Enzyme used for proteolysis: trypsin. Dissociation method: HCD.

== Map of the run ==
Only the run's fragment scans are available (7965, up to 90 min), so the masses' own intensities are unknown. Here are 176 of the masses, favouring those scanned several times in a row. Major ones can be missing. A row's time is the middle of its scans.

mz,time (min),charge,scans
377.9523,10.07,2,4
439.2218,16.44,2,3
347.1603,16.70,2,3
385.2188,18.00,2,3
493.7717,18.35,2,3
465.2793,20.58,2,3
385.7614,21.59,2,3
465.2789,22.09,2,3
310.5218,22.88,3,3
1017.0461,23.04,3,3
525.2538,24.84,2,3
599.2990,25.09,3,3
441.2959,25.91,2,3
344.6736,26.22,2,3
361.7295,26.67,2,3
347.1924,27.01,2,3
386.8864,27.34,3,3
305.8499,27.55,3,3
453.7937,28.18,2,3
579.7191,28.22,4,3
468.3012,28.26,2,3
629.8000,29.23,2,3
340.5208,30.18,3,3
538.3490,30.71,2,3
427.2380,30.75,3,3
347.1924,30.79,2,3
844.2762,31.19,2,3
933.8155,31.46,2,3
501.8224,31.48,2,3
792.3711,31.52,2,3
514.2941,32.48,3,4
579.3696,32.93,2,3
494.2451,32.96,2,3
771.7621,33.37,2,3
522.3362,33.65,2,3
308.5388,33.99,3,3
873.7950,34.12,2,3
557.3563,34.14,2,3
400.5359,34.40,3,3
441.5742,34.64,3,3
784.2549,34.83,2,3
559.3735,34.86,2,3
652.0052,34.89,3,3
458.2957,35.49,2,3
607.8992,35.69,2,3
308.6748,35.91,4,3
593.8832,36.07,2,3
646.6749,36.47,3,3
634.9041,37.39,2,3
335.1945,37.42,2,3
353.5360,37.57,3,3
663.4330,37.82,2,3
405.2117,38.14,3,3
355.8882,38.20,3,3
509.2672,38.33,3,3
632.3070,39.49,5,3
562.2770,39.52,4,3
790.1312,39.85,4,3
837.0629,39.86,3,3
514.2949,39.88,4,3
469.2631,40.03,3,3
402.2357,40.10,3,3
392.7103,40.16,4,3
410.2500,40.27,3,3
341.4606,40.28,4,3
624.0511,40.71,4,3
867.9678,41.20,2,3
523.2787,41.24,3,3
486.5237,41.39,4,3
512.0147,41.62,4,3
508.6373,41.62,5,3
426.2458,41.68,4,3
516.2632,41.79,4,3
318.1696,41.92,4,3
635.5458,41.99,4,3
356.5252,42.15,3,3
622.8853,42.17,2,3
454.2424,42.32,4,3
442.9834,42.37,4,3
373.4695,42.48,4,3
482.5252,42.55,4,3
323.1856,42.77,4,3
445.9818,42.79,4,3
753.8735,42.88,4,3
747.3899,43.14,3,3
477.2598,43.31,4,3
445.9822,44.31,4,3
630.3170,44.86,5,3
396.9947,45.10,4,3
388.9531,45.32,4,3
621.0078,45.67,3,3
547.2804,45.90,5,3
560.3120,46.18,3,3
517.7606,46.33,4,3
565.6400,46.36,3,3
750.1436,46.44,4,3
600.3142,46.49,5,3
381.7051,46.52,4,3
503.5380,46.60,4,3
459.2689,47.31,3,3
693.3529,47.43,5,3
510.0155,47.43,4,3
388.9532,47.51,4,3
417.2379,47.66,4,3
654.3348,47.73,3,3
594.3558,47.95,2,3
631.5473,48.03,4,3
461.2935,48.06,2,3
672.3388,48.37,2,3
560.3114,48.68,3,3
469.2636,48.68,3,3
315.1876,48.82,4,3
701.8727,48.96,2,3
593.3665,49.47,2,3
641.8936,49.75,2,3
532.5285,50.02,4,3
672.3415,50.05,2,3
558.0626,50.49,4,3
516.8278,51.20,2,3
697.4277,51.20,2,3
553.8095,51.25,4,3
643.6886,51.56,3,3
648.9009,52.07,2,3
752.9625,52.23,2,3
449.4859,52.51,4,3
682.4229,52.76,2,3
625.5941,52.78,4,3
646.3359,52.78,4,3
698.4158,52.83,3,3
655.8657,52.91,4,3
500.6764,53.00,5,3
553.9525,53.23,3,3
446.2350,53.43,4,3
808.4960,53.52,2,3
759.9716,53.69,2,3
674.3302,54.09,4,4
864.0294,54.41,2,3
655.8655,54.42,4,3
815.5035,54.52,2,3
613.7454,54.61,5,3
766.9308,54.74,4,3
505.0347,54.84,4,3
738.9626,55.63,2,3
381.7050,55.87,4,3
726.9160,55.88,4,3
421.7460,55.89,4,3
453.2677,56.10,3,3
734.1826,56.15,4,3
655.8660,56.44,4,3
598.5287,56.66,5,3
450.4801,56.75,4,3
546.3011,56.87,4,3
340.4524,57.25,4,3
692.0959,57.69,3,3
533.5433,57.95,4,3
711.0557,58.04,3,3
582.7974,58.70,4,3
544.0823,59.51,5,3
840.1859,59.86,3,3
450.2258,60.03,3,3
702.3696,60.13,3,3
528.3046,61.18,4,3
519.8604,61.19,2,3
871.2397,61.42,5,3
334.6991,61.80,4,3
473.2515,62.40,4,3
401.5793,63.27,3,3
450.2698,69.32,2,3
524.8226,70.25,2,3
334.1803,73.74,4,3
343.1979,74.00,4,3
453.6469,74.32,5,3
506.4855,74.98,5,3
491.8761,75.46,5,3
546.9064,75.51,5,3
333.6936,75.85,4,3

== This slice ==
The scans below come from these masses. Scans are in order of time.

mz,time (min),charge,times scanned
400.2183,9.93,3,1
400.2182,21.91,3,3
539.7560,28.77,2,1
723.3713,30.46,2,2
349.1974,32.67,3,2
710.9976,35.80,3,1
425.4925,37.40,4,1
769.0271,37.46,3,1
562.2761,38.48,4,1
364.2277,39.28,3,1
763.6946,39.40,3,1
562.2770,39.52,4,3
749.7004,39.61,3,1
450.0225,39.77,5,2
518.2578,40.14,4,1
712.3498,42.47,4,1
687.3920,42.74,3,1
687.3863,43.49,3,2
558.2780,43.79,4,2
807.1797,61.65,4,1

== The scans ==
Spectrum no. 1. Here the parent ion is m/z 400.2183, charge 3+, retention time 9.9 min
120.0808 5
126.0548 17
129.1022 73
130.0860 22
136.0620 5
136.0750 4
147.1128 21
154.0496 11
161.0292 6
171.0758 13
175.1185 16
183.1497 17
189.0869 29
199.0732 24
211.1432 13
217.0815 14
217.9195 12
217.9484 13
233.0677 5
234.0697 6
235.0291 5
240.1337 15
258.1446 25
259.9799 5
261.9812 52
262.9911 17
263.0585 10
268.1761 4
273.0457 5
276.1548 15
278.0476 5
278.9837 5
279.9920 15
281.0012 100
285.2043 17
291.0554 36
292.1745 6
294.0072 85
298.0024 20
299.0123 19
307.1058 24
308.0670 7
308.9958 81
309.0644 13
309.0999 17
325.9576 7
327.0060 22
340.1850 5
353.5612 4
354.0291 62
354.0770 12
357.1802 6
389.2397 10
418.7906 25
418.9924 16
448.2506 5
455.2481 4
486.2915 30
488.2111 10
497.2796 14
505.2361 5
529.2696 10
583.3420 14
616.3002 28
What each peak is: 129.10: y1-H2O | 130.09: y1-NH3 | 147.11: y1 | 189.09: a2 | 199.07: b2-H2O | 217.08: b2 | 258.14: y2-H2O | 276.15: y2 | 292.17: y5++ | 340.19: int(PLE) | 357.18: b6++ | 389.24: y3 | 486.29: y4 | 488.21: b4 | 497.28: int(DRKP) | 529.27: int(EDRK) | 583.34: y5 | 616.30: b5
Putative IDs: {"SEDRKPPLEK": "high"}

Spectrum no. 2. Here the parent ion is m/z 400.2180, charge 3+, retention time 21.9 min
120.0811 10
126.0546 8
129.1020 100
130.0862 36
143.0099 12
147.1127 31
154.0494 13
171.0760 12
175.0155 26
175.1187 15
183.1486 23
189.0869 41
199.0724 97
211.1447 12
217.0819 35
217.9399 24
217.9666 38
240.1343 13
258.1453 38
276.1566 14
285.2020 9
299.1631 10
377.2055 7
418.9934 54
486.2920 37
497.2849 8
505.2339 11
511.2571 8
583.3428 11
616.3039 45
The same precursor as scan 1, but 12 min later. Recurring here: that scan's b2, b5, y1, y2, y4 and y5.
What each peak is: 129.10: y1-H2O | 130.09: y1-NH3 | 147.11: y1 | 183.15: int(PL-CO) | 189.09: a2 | 199.07: b2-H2O | 211.14: int(PL) | 217.08: b2 | 258.15: y2-H2O | 276.16: y2 | 285.20: int(RK) | 486.29: y4 | 497.28: int(DRKP) | 583.34: y5 | 616.30: b5
Putative IDs: {"SEDRKPPLEK": "high"}

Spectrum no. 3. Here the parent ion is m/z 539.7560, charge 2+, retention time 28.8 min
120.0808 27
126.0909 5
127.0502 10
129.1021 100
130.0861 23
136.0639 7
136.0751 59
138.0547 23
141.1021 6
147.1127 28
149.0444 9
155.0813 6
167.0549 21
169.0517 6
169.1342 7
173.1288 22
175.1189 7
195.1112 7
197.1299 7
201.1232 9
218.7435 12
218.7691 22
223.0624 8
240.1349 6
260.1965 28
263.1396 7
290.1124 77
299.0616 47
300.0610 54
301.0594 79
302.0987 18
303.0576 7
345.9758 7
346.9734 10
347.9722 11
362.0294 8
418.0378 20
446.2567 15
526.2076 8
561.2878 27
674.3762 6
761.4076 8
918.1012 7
What each peak is: none made
Putative IDs: unidentified

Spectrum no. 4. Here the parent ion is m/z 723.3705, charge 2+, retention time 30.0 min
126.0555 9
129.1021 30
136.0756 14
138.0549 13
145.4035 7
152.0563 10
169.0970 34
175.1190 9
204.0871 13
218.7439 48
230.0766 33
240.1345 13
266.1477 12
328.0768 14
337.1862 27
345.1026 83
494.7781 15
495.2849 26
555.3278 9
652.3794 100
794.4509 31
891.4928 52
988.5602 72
What each peak is: 175.12: y1 | 230.08: b2 | 328.08: b3-NH3 | 345.10: b3 | 494.78: y9++ | 988.56: y9
Putative IDs: {"DNDIAGSFLQPLR": "medium"}

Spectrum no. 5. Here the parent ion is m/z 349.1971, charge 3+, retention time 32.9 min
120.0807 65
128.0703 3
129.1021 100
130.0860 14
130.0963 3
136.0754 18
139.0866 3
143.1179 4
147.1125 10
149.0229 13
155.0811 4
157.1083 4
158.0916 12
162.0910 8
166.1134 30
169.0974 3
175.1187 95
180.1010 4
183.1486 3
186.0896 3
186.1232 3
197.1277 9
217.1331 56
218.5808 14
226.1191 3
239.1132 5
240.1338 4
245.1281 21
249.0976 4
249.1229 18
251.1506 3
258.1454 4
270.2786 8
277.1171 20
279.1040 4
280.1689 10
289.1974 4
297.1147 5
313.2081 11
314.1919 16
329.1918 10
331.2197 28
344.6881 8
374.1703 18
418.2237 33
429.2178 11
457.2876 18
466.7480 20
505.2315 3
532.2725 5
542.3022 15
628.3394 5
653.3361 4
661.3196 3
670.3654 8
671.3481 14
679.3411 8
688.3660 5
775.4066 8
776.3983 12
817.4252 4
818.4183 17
What each peak is: 120.08: imm. F | 157.11: y1-H2O | 158.09: y1-NH3 | 166.11: y2++ | 175.12: y1 | 183.15: a2 | 217.13: int(PF-CO) | 245.13: int(PF) | 313.21: y2-H2O | 314.19: y2-NH3 | 331.22: y2 | 344.69: y5++ | 418.22: y6++ | 466.75: y7++ | 505.23: int(FIDE) | 670.37: y5-H2O | 671.35: y5-NH3 | 688.37: y5 | 817.43: y6-H2O | 818.42: y6-NH3
Putative IDs: {"IPFIDERR": "very low", "LPFLDERR": "very low"}
Leucine and isoleucine cannot be told apart here.

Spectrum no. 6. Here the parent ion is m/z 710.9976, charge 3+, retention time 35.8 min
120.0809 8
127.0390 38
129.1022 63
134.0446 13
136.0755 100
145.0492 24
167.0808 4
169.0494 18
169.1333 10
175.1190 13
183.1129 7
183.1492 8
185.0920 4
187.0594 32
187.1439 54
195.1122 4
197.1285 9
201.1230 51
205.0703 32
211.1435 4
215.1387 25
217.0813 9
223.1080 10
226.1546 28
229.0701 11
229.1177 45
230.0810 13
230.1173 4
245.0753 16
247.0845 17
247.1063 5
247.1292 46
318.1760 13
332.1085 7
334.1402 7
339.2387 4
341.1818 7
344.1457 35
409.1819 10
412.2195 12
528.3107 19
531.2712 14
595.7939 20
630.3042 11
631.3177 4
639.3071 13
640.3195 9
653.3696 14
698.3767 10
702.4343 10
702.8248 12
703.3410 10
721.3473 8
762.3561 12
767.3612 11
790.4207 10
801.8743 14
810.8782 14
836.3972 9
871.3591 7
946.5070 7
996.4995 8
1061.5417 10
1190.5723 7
What each peak is: 134.04: y1 | 136.08: imm. Y | 201.12: a2 | 229.12: b2 | 247.13: y2 | 332.11: int(DES) | 341.18: int(DPK) | 344.15: b3 | 409.18: int(HGVD) | 412.22: int(DPKA) | 595.79: b11++ | 767.36: b14++ | 801.87: b15-H2O++ | 810.88: b15++ | 996.50: b9 | 1190.57: b11
Putative IDs: {"VEDPKADLQHGVDESYTLD": "high"}

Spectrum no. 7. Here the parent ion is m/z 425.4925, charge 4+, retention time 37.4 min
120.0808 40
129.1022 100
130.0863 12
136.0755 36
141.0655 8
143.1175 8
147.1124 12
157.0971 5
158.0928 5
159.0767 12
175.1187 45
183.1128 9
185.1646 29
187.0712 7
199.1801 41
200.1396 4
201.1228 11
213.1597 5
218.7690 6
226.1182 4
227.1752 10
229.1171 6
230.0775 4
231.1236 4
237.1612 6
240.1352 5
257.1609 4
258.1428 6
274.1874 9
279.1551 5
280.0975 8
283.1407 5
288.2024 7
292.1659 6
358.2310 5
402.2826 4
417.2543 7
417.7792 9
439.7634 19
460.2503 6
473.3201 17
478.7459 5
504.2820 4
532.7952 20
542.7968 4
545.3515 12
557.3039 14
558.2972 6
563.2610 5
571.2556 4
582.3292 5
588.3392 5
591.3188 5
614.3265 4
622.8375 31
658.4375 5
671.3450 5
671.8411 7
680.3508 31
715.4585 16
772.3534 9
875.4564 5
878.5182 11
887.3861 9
What each peak is: 158.09: y1-NH3 | 175.12: y1 | 199.18: a2 | 227.18: b2 | 230.08: int(DGG) | 237.16: y4++ | 257.16: y2-NH3 | 274.19: y2 | 402.28: y3 | 473.32: y4 | 557.30: y10-NH3++ | 614.33: y12-NH3++ | 622.84: y12++ | 671.35: y13-H2O++ | 671.84: y13-NH3++ | 680.35: y13++ | 875.46: y8
Putative IDs: {"LLIDGGVRTGEDAKVR": "high"}
Likely interfering peptide: LVGEYGLKNKR/3 at m/z 426.25, with 213.16: b2 | 417.25: y3 | 545.35: y4 | 658.44: y5 | 715.46: y6 | 878.52: y7

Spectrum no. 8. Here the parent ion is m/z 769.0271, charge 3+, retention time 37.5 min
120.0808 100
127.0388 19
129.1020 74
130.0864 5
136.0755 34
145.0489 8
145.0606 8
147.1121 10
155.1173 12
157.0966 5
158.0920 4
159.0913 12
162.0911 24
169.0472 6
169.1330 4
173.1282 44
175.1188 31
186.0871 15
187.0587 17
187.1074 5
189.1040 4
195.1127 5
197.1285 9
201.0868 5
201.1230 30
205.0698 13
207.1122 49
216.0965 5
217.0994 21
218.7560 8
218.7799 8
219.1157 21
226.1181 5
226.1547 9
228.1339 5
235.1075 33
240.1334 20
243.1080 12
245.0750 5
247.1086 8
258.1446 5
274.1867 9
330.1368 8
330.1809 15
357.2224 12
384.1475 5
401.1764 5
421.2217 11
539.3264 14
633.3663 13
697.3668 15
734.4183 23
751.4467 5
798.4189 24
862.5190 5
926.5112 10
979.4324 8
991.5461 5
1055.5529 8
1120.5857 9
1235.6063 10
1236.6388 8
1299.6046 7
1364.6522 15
What each peak is: 120.08: imm. F | 136.08: imm. Y | 158.09: y1-NH3 | 175.12: y1 | 207.11: a2 | 216.10: int(SGA) | 217.10: b2-H2O | 235.11: b2 | 240.13: int(LSG-H2O) | 243.11: int(GAN) | 258.14: int(LSG) | 274.19: y2 | 330.18: b3-H2O | 357.22: y3-CH4SO | 421.22: y3 | 633.37: y5-CH4SO | 697.37: y5 | 734.42: y6-CH4SO | 798.42: y6 | 926.51: y7 | 979.43: y17++ | 1055.55: y8
Putative IDs: {"FSLSGANAEEDEEKTYLM[+15.9949]VR": "high"}

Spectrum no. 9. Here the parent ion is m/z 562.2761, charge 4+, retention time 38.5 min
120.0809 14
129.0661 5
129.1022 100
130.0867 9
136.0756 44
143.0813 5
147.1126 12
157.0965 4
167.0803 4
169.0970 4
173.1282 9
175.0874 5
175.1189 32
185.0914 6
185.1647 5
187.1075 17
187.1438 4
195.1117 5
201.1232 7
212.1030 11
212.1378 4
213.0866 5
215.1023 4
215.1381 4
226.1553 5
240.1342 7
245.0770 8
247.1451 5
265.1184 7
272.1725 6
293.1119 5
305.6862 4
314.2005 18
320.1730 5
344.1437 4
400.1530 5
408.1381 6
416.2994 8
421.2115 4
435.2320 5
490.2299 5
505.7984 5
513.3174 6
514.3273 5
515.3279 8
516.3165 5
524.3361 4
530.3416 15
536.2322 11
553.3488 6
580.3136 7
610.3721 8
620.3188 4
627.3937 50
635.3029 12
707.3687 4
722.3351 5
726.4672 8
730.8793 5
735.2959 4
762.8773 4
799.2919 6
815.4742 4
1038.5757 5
What each peak is: 136.08: imm. Y | 175.12: y1 | 305.69: y5-NH3++ | 314.20: y5++ | 344.14: int(EDV) | 408.14: int(YED) | 416.30: y3 | 421.21: b3 | 513.32: y4-NH3 | 530.34: y4 | 536.23: b4 | 610.37: y5-NH3 | 620.32: y10++ | 627.39: y5 | 635.30: b5 | 722.34: b6 | 726.47: y6 | 730.88: y13-CH4SO++ | 762.88: y13++ | 1038.58: y9-CH4SO
Putative IDs: {"KYEDVSPSTHNM[+15.9949]DVPNIKR": "high"}

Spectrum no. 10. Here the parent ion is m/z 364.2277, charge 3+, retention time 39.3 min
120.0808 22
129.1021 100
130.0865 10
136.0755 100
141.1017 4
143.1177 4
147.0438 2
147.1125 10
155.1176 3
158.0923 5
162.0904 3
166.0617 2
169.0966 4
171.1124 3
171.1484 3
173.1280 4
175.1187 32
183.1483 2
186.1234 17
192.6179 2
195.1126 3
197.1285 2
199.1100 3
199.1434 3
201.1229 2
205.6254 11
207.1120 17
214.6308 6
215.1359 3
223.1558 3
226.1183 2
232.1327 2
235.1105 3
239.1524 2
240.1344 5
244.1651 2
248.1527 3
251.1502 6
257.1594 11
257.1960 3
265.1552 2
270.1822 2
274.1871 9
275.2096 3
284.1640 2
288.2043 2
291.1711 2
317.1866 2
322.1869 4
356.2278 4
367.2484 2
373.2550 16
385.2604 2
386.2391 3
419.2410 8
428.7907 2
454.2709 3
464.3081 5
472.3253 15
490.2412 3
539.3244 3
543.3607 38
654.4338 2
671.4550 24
What each peak is: 136.08: imm. Y | 143.12: int(AV-CO) | 158.09: y1-NH3 | 171.11: int(AV) | 171.15: int(VV-CO) | 175.12: y1 | 186.12: int(GK) | 199.14: int(VV) | 207.11: a2 | 235.11: b2 | 257.16: y2-NH3 | 257.20: int(KK) | 270.18: int(AVV) | 274.19: y2 | 356.23: y3-NH3 | 373.26: y3 | 428.79: y8++ | 464.31: y9++ | 472.33: y4 | 543.36: y5 | 654.43: y6-NH3 | 671.46: y6
Putative IDs: {"YAGKKAVVVR": "high"}

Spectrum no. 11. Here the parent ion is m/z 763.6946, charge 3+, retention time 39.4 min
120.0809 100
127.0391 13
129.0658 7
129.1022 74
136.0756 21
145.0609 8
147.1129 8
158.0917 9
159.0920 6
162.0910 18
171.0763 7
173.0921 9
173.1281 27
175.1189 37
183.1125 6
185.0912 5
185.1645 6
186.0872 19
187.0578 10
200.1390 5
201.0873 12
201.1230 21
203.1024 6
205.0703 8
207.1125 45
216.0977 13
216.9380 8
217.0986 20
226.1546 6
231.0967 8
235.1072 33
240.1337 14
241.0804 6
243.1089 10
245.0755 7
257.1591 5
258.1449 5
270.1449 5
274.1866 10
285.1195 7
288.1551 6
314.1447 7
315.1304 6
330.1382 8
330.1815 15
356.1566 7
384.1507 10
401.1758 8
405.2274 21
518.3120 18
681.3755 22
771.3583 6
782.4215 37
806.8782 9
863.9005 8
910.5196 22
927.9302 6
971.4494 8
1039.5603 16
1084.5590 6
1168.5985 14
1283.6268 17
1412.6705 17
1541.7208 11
Compared with scan 8, the neutral mass is about 16.00 Da lighter. Shared peaks include scan 8's b2, y1 and y2. Moved by the same mass: that scan's y3 to 405.23, y5 to 681.38, y6 to 782.42, y7 to 910.52, y8 to 1039.56.
What each peak is: 120.08: imm. F | 129.07: int(GA) | 136.08: imm. Y | 145.06: int(SG) | 158.09: y1-NH3 | 173.09: int(AE-CO) | 173.13: int(SL-CO) | 175.12: y1 | 183.11: int(SL-H2O) | 186.09: int(AN) | 201.09: int(AE) | 201.12: int(SL) | 207.11: a2 | 216.10: int(SGA) | 217.10: b2-H2O | 235.11: b2 | 240.13: int(EK-H2O) | 243.11: int(GAN) | 245.08: int(ED) | 257.16: y2-NH3 | 258.14: int(EK) | 270.14: int(SLS-H2O) | 274.19: y2 | 288.16: int(SLS) | 314.14: int(GANA) | 315.13: int(NAE) | 330.14: int(SGAN) | 330.18: b3-H2O | 405.23: y3 | 518.31: y4 | 681.38: y5 | 771.36: y12++ | 782.42: y6 | 806.88: y13++ | 863.90: y14++ | 910.52: y7 | 927.93: y16++ | 971.45: y17++ | 1039.56: y8 | 1168.60: y9 | 1283.63: y10 | 1412.67: y11 | 1541.72: y12
Putative IDs: {"FSLSGANAEEDEEKTYLMVR": "high"}

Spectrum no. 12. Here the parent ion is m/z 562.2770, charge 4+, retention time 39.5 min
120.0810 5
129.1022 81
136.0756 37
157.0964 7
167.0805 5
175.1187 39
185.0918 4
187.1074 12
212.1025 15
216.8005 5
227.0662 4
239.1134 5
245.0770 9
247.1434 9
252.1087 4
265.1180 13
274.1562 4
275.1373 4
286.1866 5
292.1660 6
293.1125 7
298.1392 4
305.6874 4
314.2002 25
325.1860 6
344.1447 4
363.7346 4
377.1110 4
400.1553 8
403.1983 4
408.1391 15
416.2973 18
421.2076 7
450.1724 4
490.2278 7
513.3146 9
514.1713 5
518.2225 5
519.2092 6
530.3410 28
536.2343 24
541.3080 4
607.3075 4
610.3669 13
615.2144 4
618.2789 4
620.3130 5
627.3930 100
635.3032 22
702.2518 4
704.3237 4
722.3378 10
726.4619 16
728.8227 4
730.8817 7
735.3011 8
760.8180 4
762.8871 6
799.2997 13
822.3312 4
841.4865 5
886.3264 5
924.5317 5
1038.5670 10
The same precursor as scan 9. The peaks in common include that scan's y1, y3, y4, y5, y5++, y6, y10++ and y13++.
What each peak is: 136.08: imm. Y | 157.10: int(SP-CO) | 167.08: int(SP-H2O) | 175.12: y1 | 185.09: int(SP) | 187.11: int(VS) | 212.10: int(PN) | 227.07: int(ED-H2O) | 239.11: int(TH) | 245.08: int(ED) | 252.11: int(HN) | 265.12: int(YE-CO) | 274.16: b2-H2O | 275.14: b2-NH3 | 286.19: y2-NH3 | 292.17: b2 | 293.11: int(YE) | 305.69: y5-NH3++ | 314.20: y5++ | 325.19: int(PNI) | 344.14: int(EDV) | 363.73: y6++ | 377.11: int(NM[+15.9949]D) | 403.20: b3-H2O | 408.14: int(YED) | 416.30: y3 | 421.21: b3 | 513.31: y4-NH3 | 514.17: int(HNM[+15.9949]D) | 518.22: b4-H2O | 519.21: b4-NH3 | 530.34: y4 | 536.23: b4 | 607.31: a5 | 610.37: y5-NH3 | 618.28: b5-NH3 | 620.31: y10++ | 627.39: y5 | 635.30: b5 | 704.32: b6-H2O | 722.34: b6 | 726.46: y6 | 730.88: y13-CH4SO++ | 760.82: b13++ | 762.89: y13++ | 841.49: y7 | 924.53: y8-CH4SO | 1038.57: y9-CH4SO
Putative IDs: {"KYEDVSPSTHNM[+15.9949]DVPNIKR": "high"}

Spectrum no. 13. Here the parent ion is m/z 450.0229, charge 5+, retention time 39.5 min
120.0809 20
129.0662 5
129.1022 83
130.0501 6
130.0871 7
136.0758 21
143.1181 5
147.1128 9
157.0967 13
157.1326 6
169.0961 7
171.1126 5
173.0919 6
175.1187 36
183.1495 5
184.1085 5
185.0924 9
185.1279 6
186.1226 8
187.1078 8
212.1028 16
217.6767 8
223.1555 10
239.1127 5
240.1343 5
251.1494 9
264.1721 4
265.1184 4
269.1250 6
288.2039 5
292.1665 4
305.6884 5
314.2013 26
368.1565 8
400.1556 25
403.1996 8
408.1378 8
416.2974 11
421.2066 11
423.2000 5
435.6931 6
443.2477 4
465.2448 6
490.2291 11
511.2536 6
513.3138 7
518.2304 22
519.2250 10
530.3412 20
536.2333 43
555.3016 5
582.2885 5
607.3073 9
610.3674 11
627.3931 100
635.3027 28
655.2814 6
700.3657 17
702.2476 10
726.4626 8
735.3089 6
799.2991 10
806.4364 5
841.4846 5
The same neutral mass as scan 12, in a different charge state and at about the same time. Recurring here: scan 12's b5, y1, y3, y4, y5, y5++, y6 and y7.
What each peak is: 136.08: imm. Y | 157.10: int(SP-CO) | 169.10: int(VS-H2O) | 175.12: y1 | 184.11: int(PN-CO) | 185.09: int(SP) | 187.11: int(VS) | 212.10: int(PN) | 239.11: int(TH) | 264.17: a2 | 292.17: b2 | 305.69: y5-NH3++ | 314.20: y5++ | 403.20: b3-H2O | 408.14: int(YED) | 416.30: y3 | 421.21: b3 | 423.20: int(PSTH) | 513.31: y4-NH3 | 518.23: b4-H2O | 530.34: y4 | 536.23: b4 | 607.31: a5 | 610.37: y5-NH3 | 627.39: y5 | 635.30: b5 | 726.46: y6 | 841.48: y7
Putative IDs: {"KYEDVSPSTHNM[+15.9949]DVPNIKR": "high"}

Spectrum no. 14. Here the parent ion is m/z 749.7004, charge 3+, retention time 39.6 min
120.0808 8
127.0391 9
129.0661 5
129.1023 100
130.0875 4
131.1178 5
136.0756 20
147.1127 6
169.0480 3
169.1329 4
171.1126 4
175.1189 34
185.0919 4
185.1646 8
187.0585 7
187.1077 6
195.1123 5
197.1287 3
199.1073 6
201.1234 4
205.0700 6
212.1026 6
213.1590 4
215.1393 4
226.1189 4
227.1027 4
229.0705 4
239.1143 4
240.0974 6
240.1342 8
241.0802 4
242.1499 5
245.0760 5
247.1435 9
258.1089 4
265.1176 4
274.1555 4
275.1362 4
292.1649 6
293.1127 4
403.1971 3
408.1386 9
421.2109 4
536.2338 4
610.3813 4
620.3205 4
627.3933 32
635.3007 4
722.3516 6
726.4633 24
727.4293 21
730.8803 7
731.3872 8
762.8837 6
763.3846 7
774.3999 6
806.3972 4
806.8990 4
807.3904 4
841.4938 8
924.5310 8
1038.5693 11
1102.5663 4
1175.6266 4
What each peak is: 136.08: imm. Y | 175.12: y1 | 274.16: b2-H2O | 275.14: b2-NH3 | 292.16: b2 | 403.20: b3-H2O | 408.14: int(YED) | 421.21: b3 | 536.23: b4 | 620.32: y10++ | 627.39: y5 | 635.30: b5 | 726.46: y6 | 730.88: y13-CH4SO++ | 731.39: y13-CH4SO++ 13C | 762.88: y13++ | 763.38: y13++ 13C | 774.40: y14-CH4SO++ | 806.40: y14++ | 806.90: y14++ 13C | 841.49: y7 | 924.53: y8-CH4SO | 1038.57: y9-CH4SO | 1102.57: y9 | 1175.63: y10-CH4SO
Putative IDs: {"KYEDVSPSTHNM[+15.9949]DVPNIKR via the M+1 peak": "high"}

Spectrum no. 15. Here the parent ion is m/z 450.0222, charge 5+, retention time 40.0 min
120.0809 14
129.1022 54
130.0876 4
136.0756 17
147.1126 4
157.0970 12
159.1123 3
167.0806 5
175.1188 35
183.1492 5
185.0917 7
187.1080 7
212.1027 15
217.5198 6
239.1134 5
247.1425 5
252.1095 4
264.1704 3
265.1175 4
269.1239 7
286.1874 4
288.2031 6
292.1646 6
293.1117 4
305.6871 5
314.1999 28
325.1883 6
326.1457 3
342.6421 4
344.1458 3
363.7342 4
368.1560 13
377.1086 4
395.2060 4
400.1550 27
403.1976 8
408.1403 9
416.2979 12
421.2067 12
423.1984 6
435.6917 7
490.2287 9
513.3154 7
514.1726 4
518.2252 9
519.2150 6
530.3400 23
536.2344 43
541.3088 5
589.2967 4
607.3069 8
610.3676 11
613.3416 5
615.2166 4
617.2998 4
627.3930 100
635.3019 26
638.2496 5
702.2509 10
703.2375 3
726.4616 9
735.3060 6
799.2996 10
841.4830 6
Same neutral mass as scan 9, in a different charge state, but 2 min later. Shared peaks include scan 9's b4, b5, y1, y3, y4, y5, y5++ and y6.
What each peak is: 136.08: imm. Y | 157.10: int(SP-CO) | 159.11: int(VS-CO) | 167.08: int(SP-H2O) | 175.12: y1 | 185.09: int(SP) | 187.11: int(VS) | 212.10: int(PN) | 239.11: int(TH) | 252.11: int(HN) | 264.17: a2 | 265.12: int(YE-CO) | 286.19: y2-NH3 | 292.16: b2 | 293.11: int(YE) | 305.69: y5-NH3++ | 314.20: y5++ | 325.19: int(PNI) | 326.15: int(STH) | 344.15: int(EDV) | 363.73: y6++ | 403.20: b3-H2O | 408.14: int(YED) | 416.30: y3 | 421.21: b3 | 423.20: int(PSTH) | 513.32: y4-NH3 | 514.17: int(HNM[+15.9949]D) | 518.23: b4-H2O | 530.34: y4 | 536.23: b4 | 607.31: a5 | 610.37: y5-NH3 | 627.39: y5 | 635.30: b5 | 726.46: y6 | 841.48: y7
Putative IDs: {"KYEDVSPSTHNM[+15.9949]DVPNIKR": "high"}

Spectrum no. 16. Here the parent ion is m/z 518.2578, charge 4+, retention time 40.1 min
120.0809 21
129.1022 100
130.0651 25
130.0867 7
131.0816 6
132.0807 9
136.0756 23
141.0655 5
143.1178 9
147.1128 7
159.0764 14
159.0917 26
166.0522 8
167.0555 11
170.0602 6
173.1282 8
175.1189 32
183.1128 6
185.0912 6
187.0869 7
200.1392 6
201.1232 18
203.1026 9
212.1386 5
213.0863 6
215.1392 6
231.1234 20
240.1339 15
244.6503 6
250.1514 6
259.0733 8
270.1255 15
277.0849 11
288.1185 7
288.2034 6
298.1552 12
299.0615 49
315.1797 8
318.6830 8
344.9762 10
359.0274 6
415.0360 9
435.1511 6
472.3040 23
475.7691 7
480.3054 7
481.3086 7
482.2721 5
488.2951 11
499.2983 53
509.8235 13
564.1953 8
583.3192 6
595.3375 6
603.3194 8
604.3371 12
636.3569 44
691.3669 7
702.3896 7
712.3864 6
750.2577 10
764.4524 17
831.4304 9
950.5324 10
What each peak is: 131.08: a2 | 141.07: b2-H2O | 159.08: b2 | 159.09: imm. W | 175.12: y1 | 250.15: y4++ | 288.12: b3 | 288.20: y2 | 318.68: y5++ | 435.15: b4 | 475.77: y7++ | 482.27: y4-NH3 | 499.30: y4 | 564.20: b5 | 595.34: y10-H2O++ | 604.34: y10++ | 636.36: y5 | 750.26: b7 | 764.45: y6 | 950.53: y7
Putative IDs: {"TGEM[+15.9949]EADIGTVWKHPNLR": "high"}

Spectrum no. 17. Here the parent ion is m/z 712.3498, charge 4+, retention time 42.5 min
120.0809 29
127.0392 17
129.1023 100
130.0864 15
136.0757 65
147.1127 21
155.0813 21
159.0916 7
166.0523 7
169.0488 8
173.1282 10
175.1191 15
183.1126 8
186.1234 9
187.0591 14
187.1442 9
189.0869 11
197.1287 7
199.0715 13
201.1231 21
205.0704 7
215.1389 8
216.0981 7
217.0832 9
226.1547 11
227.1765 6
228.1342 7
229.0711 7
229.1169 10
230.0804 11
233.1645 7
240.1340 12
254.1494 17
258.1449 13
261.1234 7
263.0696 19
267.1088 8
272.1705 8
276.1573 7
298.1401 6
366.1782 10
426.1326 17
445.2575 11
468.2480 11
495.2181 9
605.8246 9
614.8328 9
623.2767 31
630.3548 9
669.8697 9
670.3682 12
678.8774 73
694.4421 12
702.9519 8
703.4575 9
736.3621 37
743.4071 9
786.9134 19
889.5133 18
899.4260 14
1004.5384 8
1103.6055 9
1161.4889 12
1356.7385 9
What each peak is: 129.10: y1-H2O | 130.09: y1-NH3 | 136.08: imm. Y | 147.11: y1 | 155.08: int(PG) | 189.09: int(SE-CO) | 199.07: int(SE-H2O) | 201.12: a2 | 217.08: int(SE) | 229.12: b2 | 254.15: int(PGV) | 258.14: y2-H2O | 263.07: int(M[+15.9949]D) | 267.11: int(EH) | 276.16: y2 | 366.18: b3 | 426.13: int(YM[+15.9949]D) | 445.26: y7++ | 468.25: int(PGVVD) | 495.22: b4 | 623.28: b5 | 630.35: y11++ | 669.87: y12-H2O++ | 670.37: y12-NH3++ | 678.88: y12++ | 736.36: b6 | 743.41: y13++ | 786.91: y14++ | 889.51: y7 | 899.43: b7 | 1004.54: y8 | 1103.61: y9 | 1161.49: b9 | 1356.74: y12
Putative IDs: {"VEHEQIYM[+15.9949]DLSEPGVVDTRKEVEK": "high"}

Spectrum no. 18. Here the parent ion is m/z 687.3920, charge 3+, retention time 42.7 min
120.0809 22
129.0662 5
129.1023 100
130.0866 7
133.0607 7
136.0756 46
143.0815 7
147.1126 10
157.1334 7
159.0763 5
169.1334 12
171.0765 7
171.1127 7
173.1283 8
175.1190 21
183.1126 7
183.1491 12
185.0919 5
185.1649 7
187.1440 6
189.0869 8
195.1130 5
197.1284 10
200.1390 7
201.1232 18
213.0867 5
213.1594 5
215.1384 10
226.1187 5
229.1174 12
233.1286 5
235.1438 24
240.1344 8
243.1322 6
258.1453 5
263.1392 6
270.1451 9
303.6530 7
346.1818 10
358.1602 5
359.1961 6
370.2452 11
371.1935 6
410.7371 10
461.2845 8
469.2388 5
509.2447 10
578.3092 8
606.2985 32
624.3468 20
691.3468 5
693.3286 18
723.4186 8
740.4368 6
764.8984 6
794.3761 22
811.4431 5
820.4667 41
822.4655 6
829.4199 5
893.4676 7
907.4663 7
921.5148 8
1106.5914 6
What each peak is: 136.08: imm. Y | 143.08: b2 | 175.12: y1 | 370.25: b4 | 371.19: int(LEQ) | 410.74: y7++ | 461.28: y4 | 624.35: y5 | 723.42: y6 | 740.44: b7 | 820.47: y7 | 921.51: y8 | 1106.59: y10
Putative IDs: {"AAKVLEQLTGQTPVYSKAR": "fairly high"}
Likely interfering peptide: LDSQKHIDFALTSPYGGGR/3 at m/z 688.02, with 229.12: b2 | 346.18: y4 | 509.24: y5 | 606.30: y6 | 693.33: y7 | 794.38: y8 | 907.47: y9

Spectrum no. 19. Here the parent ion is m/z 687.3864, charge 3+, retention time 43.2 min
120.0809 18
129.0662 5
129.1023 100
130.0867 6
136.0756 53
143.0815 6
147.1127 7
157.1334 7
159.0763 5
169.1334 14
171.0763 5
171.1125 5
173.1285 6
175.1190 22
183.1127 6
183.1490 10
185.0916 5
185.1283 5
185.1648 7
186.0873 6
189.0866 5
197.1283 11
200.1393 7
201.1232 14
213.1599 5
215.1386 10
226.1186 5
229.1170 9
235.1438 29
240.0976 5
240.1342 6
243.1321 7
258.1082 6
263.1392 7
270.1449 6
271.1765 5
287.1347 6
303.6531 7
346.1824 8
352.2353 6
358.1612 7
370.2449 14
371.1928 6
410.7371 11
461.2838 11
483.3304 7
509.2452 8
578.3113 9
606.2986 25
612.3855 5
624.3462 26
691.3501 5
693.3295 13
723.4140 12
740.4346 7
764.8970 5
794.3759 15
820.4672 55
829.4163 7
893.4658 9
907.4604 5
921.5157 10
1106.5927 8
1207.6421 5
The same precursor as scan 18. The peaks in common include that scan's y1, y4, y5, y6, y7, y7++, y8 and y10.
What each peak is: 136.08: imm. Y | 143.08: b2 | 175.12: y1 | 271.18: b3 | 287.13: int(TGQ) | 352.24: b4-H2O | 370.24: b4 | 371.19: int(LEQ) | 410.74: y7++ | 461.28: y4 | 483.33: b5 | 624.35: y5 | 723.41: y6 | 740.43: b7 | 820.47: y7 | 921.52: y8 | 1106.59: y10 | 1207.64: y11
Putative IDs: {"AAKVLEQLTGQTPVYSKAR": "high"}
Likely interfering peptide: LDSQKHIDFALTSPYGGGR/3 at m/z 688.02, with 229.12: b2 | 346.18: y4 | 509.25: y5 | 606.30: y6 | 693.33: y7 | 794.38: y8 | 907.46: y9

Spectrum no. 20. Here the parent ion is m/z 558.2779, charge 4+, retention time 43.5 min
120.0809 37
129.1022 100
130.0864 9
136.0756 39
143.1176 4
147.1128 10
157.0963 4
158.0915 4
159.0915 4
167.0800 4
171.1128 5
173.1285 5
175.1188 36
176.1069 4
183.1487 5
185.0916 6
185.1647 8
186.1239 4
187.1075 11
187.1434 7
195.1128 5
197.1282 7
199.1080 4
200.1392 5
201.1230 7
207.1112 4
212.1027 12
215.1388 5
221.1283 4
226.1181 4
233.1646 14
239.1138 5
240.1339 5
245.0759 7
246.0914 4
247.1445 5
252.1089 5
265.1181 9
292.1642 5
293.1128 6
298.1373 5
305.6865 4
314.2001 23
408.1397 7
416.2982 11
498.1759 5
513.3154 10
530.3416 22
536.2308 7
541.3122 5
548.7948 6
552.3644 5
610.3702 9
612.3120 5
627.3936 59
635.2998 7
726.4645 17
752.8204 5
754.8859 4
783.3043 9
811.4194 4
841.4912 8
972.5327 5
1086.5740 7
Compared with scan 15, this peptide measures about 15.99 Da lighter. The peaks in common include scan 15's b5, y1, y3, y4, y5, y5++, y6 and y7.
What each peak is: 136.08: imm. Y | 157.10: int(SP-CO) | 158.09: y1-NH3 | 167.08: int(SP-H2O) | 175.12: y1 | 185.09: int(SP) | 187.11: int(VS) | 197.13: int(VP) | 200.14: y3-NH3++ | 212.10: int(PN) | 239.11: int(TH) | 245.08: int(ED) | 246.09: int(NM) | 252.11: int(HN) | 265.12: int(YE-CO) | 292.16: b2 | 293.11: int(YE) | 305.69: y5-NH3++ | 314.20: y5++ | 408.14: int(YED) | 416.30: y3 | 498.18: int(HNMD) | 513.32: y4-NH3 | 530.34: y4 | 536.23: b4 | 610.37: y5-NH3 | 612.31: y10++ | 627.39: y5 | 635.30: b5 | 726.46: y6 | 752.82: b13++ | 754.89: y13++ | 841.49: y7 | 972.53: y8 | 1086.57: y9
Putative IDs: {"KYEDVSPSTHNMDVPNIKR": "high"}

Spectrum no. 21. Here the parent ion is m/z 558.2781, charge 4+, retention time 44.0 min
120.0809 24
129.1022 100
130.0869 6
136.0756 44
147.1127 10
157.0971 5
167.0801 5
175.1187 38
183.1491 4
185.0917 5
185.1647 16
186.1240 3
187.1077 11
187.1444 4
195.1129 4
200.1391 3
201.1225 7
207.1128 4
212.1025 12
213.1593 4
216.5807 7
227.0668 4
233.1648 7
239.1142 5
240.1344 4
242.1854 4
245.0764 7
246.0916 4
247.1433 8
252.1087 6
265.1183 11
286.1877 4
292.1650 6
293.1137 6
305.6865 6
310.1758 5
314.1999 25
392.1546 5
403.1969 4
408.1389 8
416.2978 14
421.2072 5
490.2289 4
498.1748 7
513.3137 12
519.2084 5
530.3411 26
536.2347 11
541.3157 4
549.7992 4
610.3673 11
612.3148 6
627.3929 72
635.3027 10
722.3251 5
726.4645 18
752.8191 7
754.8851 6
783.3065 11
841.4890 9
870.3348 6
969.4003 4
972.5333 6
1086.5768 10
The same precursor as scan 20. Shared peaks include scan 20's y5, y5++, y6, y7, y8, y9, y10++ and y13++.
What each peak is: 136.08: imm. Y | 157.10: int(SP-CO) | 167.08: int(SP-H2O) | 175.12: y1 | 185.09: int(SP) | 187.11: int(VS) | 200.14: y3-NH3++ | 212.10: int(PN) | 227.07: int(ED-H2O) | 239.11: int(TH) | 242.19: int(IK) | 245.08: int(ED) | 246.09: int(NM) | 252.11: int(HN) | 265.12: int(YE-CO) | 286.19: y2-NH3 | 292.17: b2 | 293.11: int(YE) | 305.69: y5-NH3++ | 314.20: y5++ | 403.20: b3-H2O | 408.14: int(YED) | 416.30: y3 | 421.21: b3 | 498.17: int(HNMD) | 513.31: y4-NH3 | 519.21: b4-NH3 | 530.34: y4 | 536.23: b4 | 610.37: y5-NH3 | 612.31: y10++ | 627.39: y5 | 635.30: b5 | 726.46: y6 | 752.82: b13++ | 754.89: y13++ | 841.49: y7 | 972.53: y8 | 1086.58: y9
Putative IDs: {"KYEDVSPSTHNMDVPNIKR": "high"}

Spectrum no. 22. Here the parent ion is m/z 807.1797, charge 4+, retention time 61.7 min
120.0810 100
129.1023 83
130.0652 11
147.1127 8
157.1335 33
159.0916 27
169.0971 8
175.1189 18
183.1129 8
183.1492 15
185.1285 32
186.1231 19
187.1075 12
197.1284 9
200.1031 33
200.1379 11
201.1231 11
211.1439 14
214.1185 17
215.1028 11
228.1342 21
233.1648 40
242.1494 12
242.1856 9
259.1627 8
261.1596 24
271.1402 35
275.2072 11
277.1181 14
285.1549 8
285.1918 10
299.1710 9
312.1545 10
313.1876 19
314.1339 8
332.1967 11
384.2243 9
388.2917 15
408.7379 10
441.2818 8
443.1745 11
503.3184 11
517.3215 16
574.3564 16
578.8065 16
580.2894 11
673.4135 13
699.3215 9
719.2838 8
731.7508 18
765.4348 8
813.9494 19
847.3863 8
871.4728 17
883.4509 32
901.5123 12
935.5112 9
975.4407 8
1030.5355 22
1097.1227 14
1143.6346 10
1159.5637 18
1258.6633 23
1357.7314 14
What each peak is: 120.08: imm. F | 129.10: y1-H2O | 147.11: y1 | 157.13: a2 | 185.13: b2 | 200.10: int(AGA) | 242.15: b3 | 261.16: b6-NH3++ | 271.14: int(AQA) | 275.21: y2 | 285.15: int(NVA) | 285.19: a4 | 299.17: int(VAQ) | 313.19: b4 | 314.13: int(PTD) | 384.22: int(AQAL) | 388.29: y3 | 441.28: b5 | 443.17: int(PTDE) | 503.32: y4 | 574.36: y5 | 580.29: b11++ | 719.28: int(PTDEFE) | 883.45: b9 | 901.51: y8 | 1143.63: y10 | 1159.56: b11 | 1258.66: y11 | 1357.73: y12
Putative IDs: {"LAGAKPTDEFELNVAQALVDLENNVADLKK": "high"}

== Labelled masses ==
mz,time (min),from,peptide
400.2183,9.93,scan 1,SEDRKPPLEK
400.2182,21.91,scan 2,SEDRKPPLEK
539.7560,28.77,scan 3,unlabelled
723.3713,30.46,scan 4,DNDIAGSFLQPLR (uncertain)
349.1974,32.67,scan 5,IPFIDERR (only a guess)
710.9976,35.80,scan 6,VEDPKADLQHGVDESYTLD
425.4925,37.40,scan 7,LLIDGGVRTGEDAKVR
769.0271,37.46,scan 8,FSLSGANAEEDEEKTYLM[+15.9949]VR
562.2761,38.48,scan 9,KYEDVSPSTHNM[+15.9949]DVPNIKR
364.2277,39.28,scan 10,YAGKKAVVVR
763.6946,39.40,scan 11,FSLSGANAEEDEEKTYLMVR
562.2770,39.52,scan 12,KYEDVSPSTHNM[+15.9949]DVPNIKR
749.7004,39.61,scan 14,KYEDVSPSTHNM[+15.9949]DVPNIKR via the M+1 peak
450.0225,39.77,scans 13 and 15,KYEDVSPSTHNM[+15.9949]DVPNIKR
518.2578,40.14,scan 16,TGEM[+15.9949]EADIGTVWKHPNLR
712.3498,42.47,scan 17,VEHEQIYM[+15.9949]DLSEPGVVDTRKEVEK
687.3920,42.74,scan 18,AAKVLEQLTGQTPVYSKAR
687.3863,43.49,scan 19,AAKVLEQLTGQTPVYSKAR
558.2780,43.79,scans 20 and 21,KYEDVSPSTHNMDVPNIKR
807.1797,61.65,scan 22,LAGAKPTDEFELNVAQALVDLENNVADLKK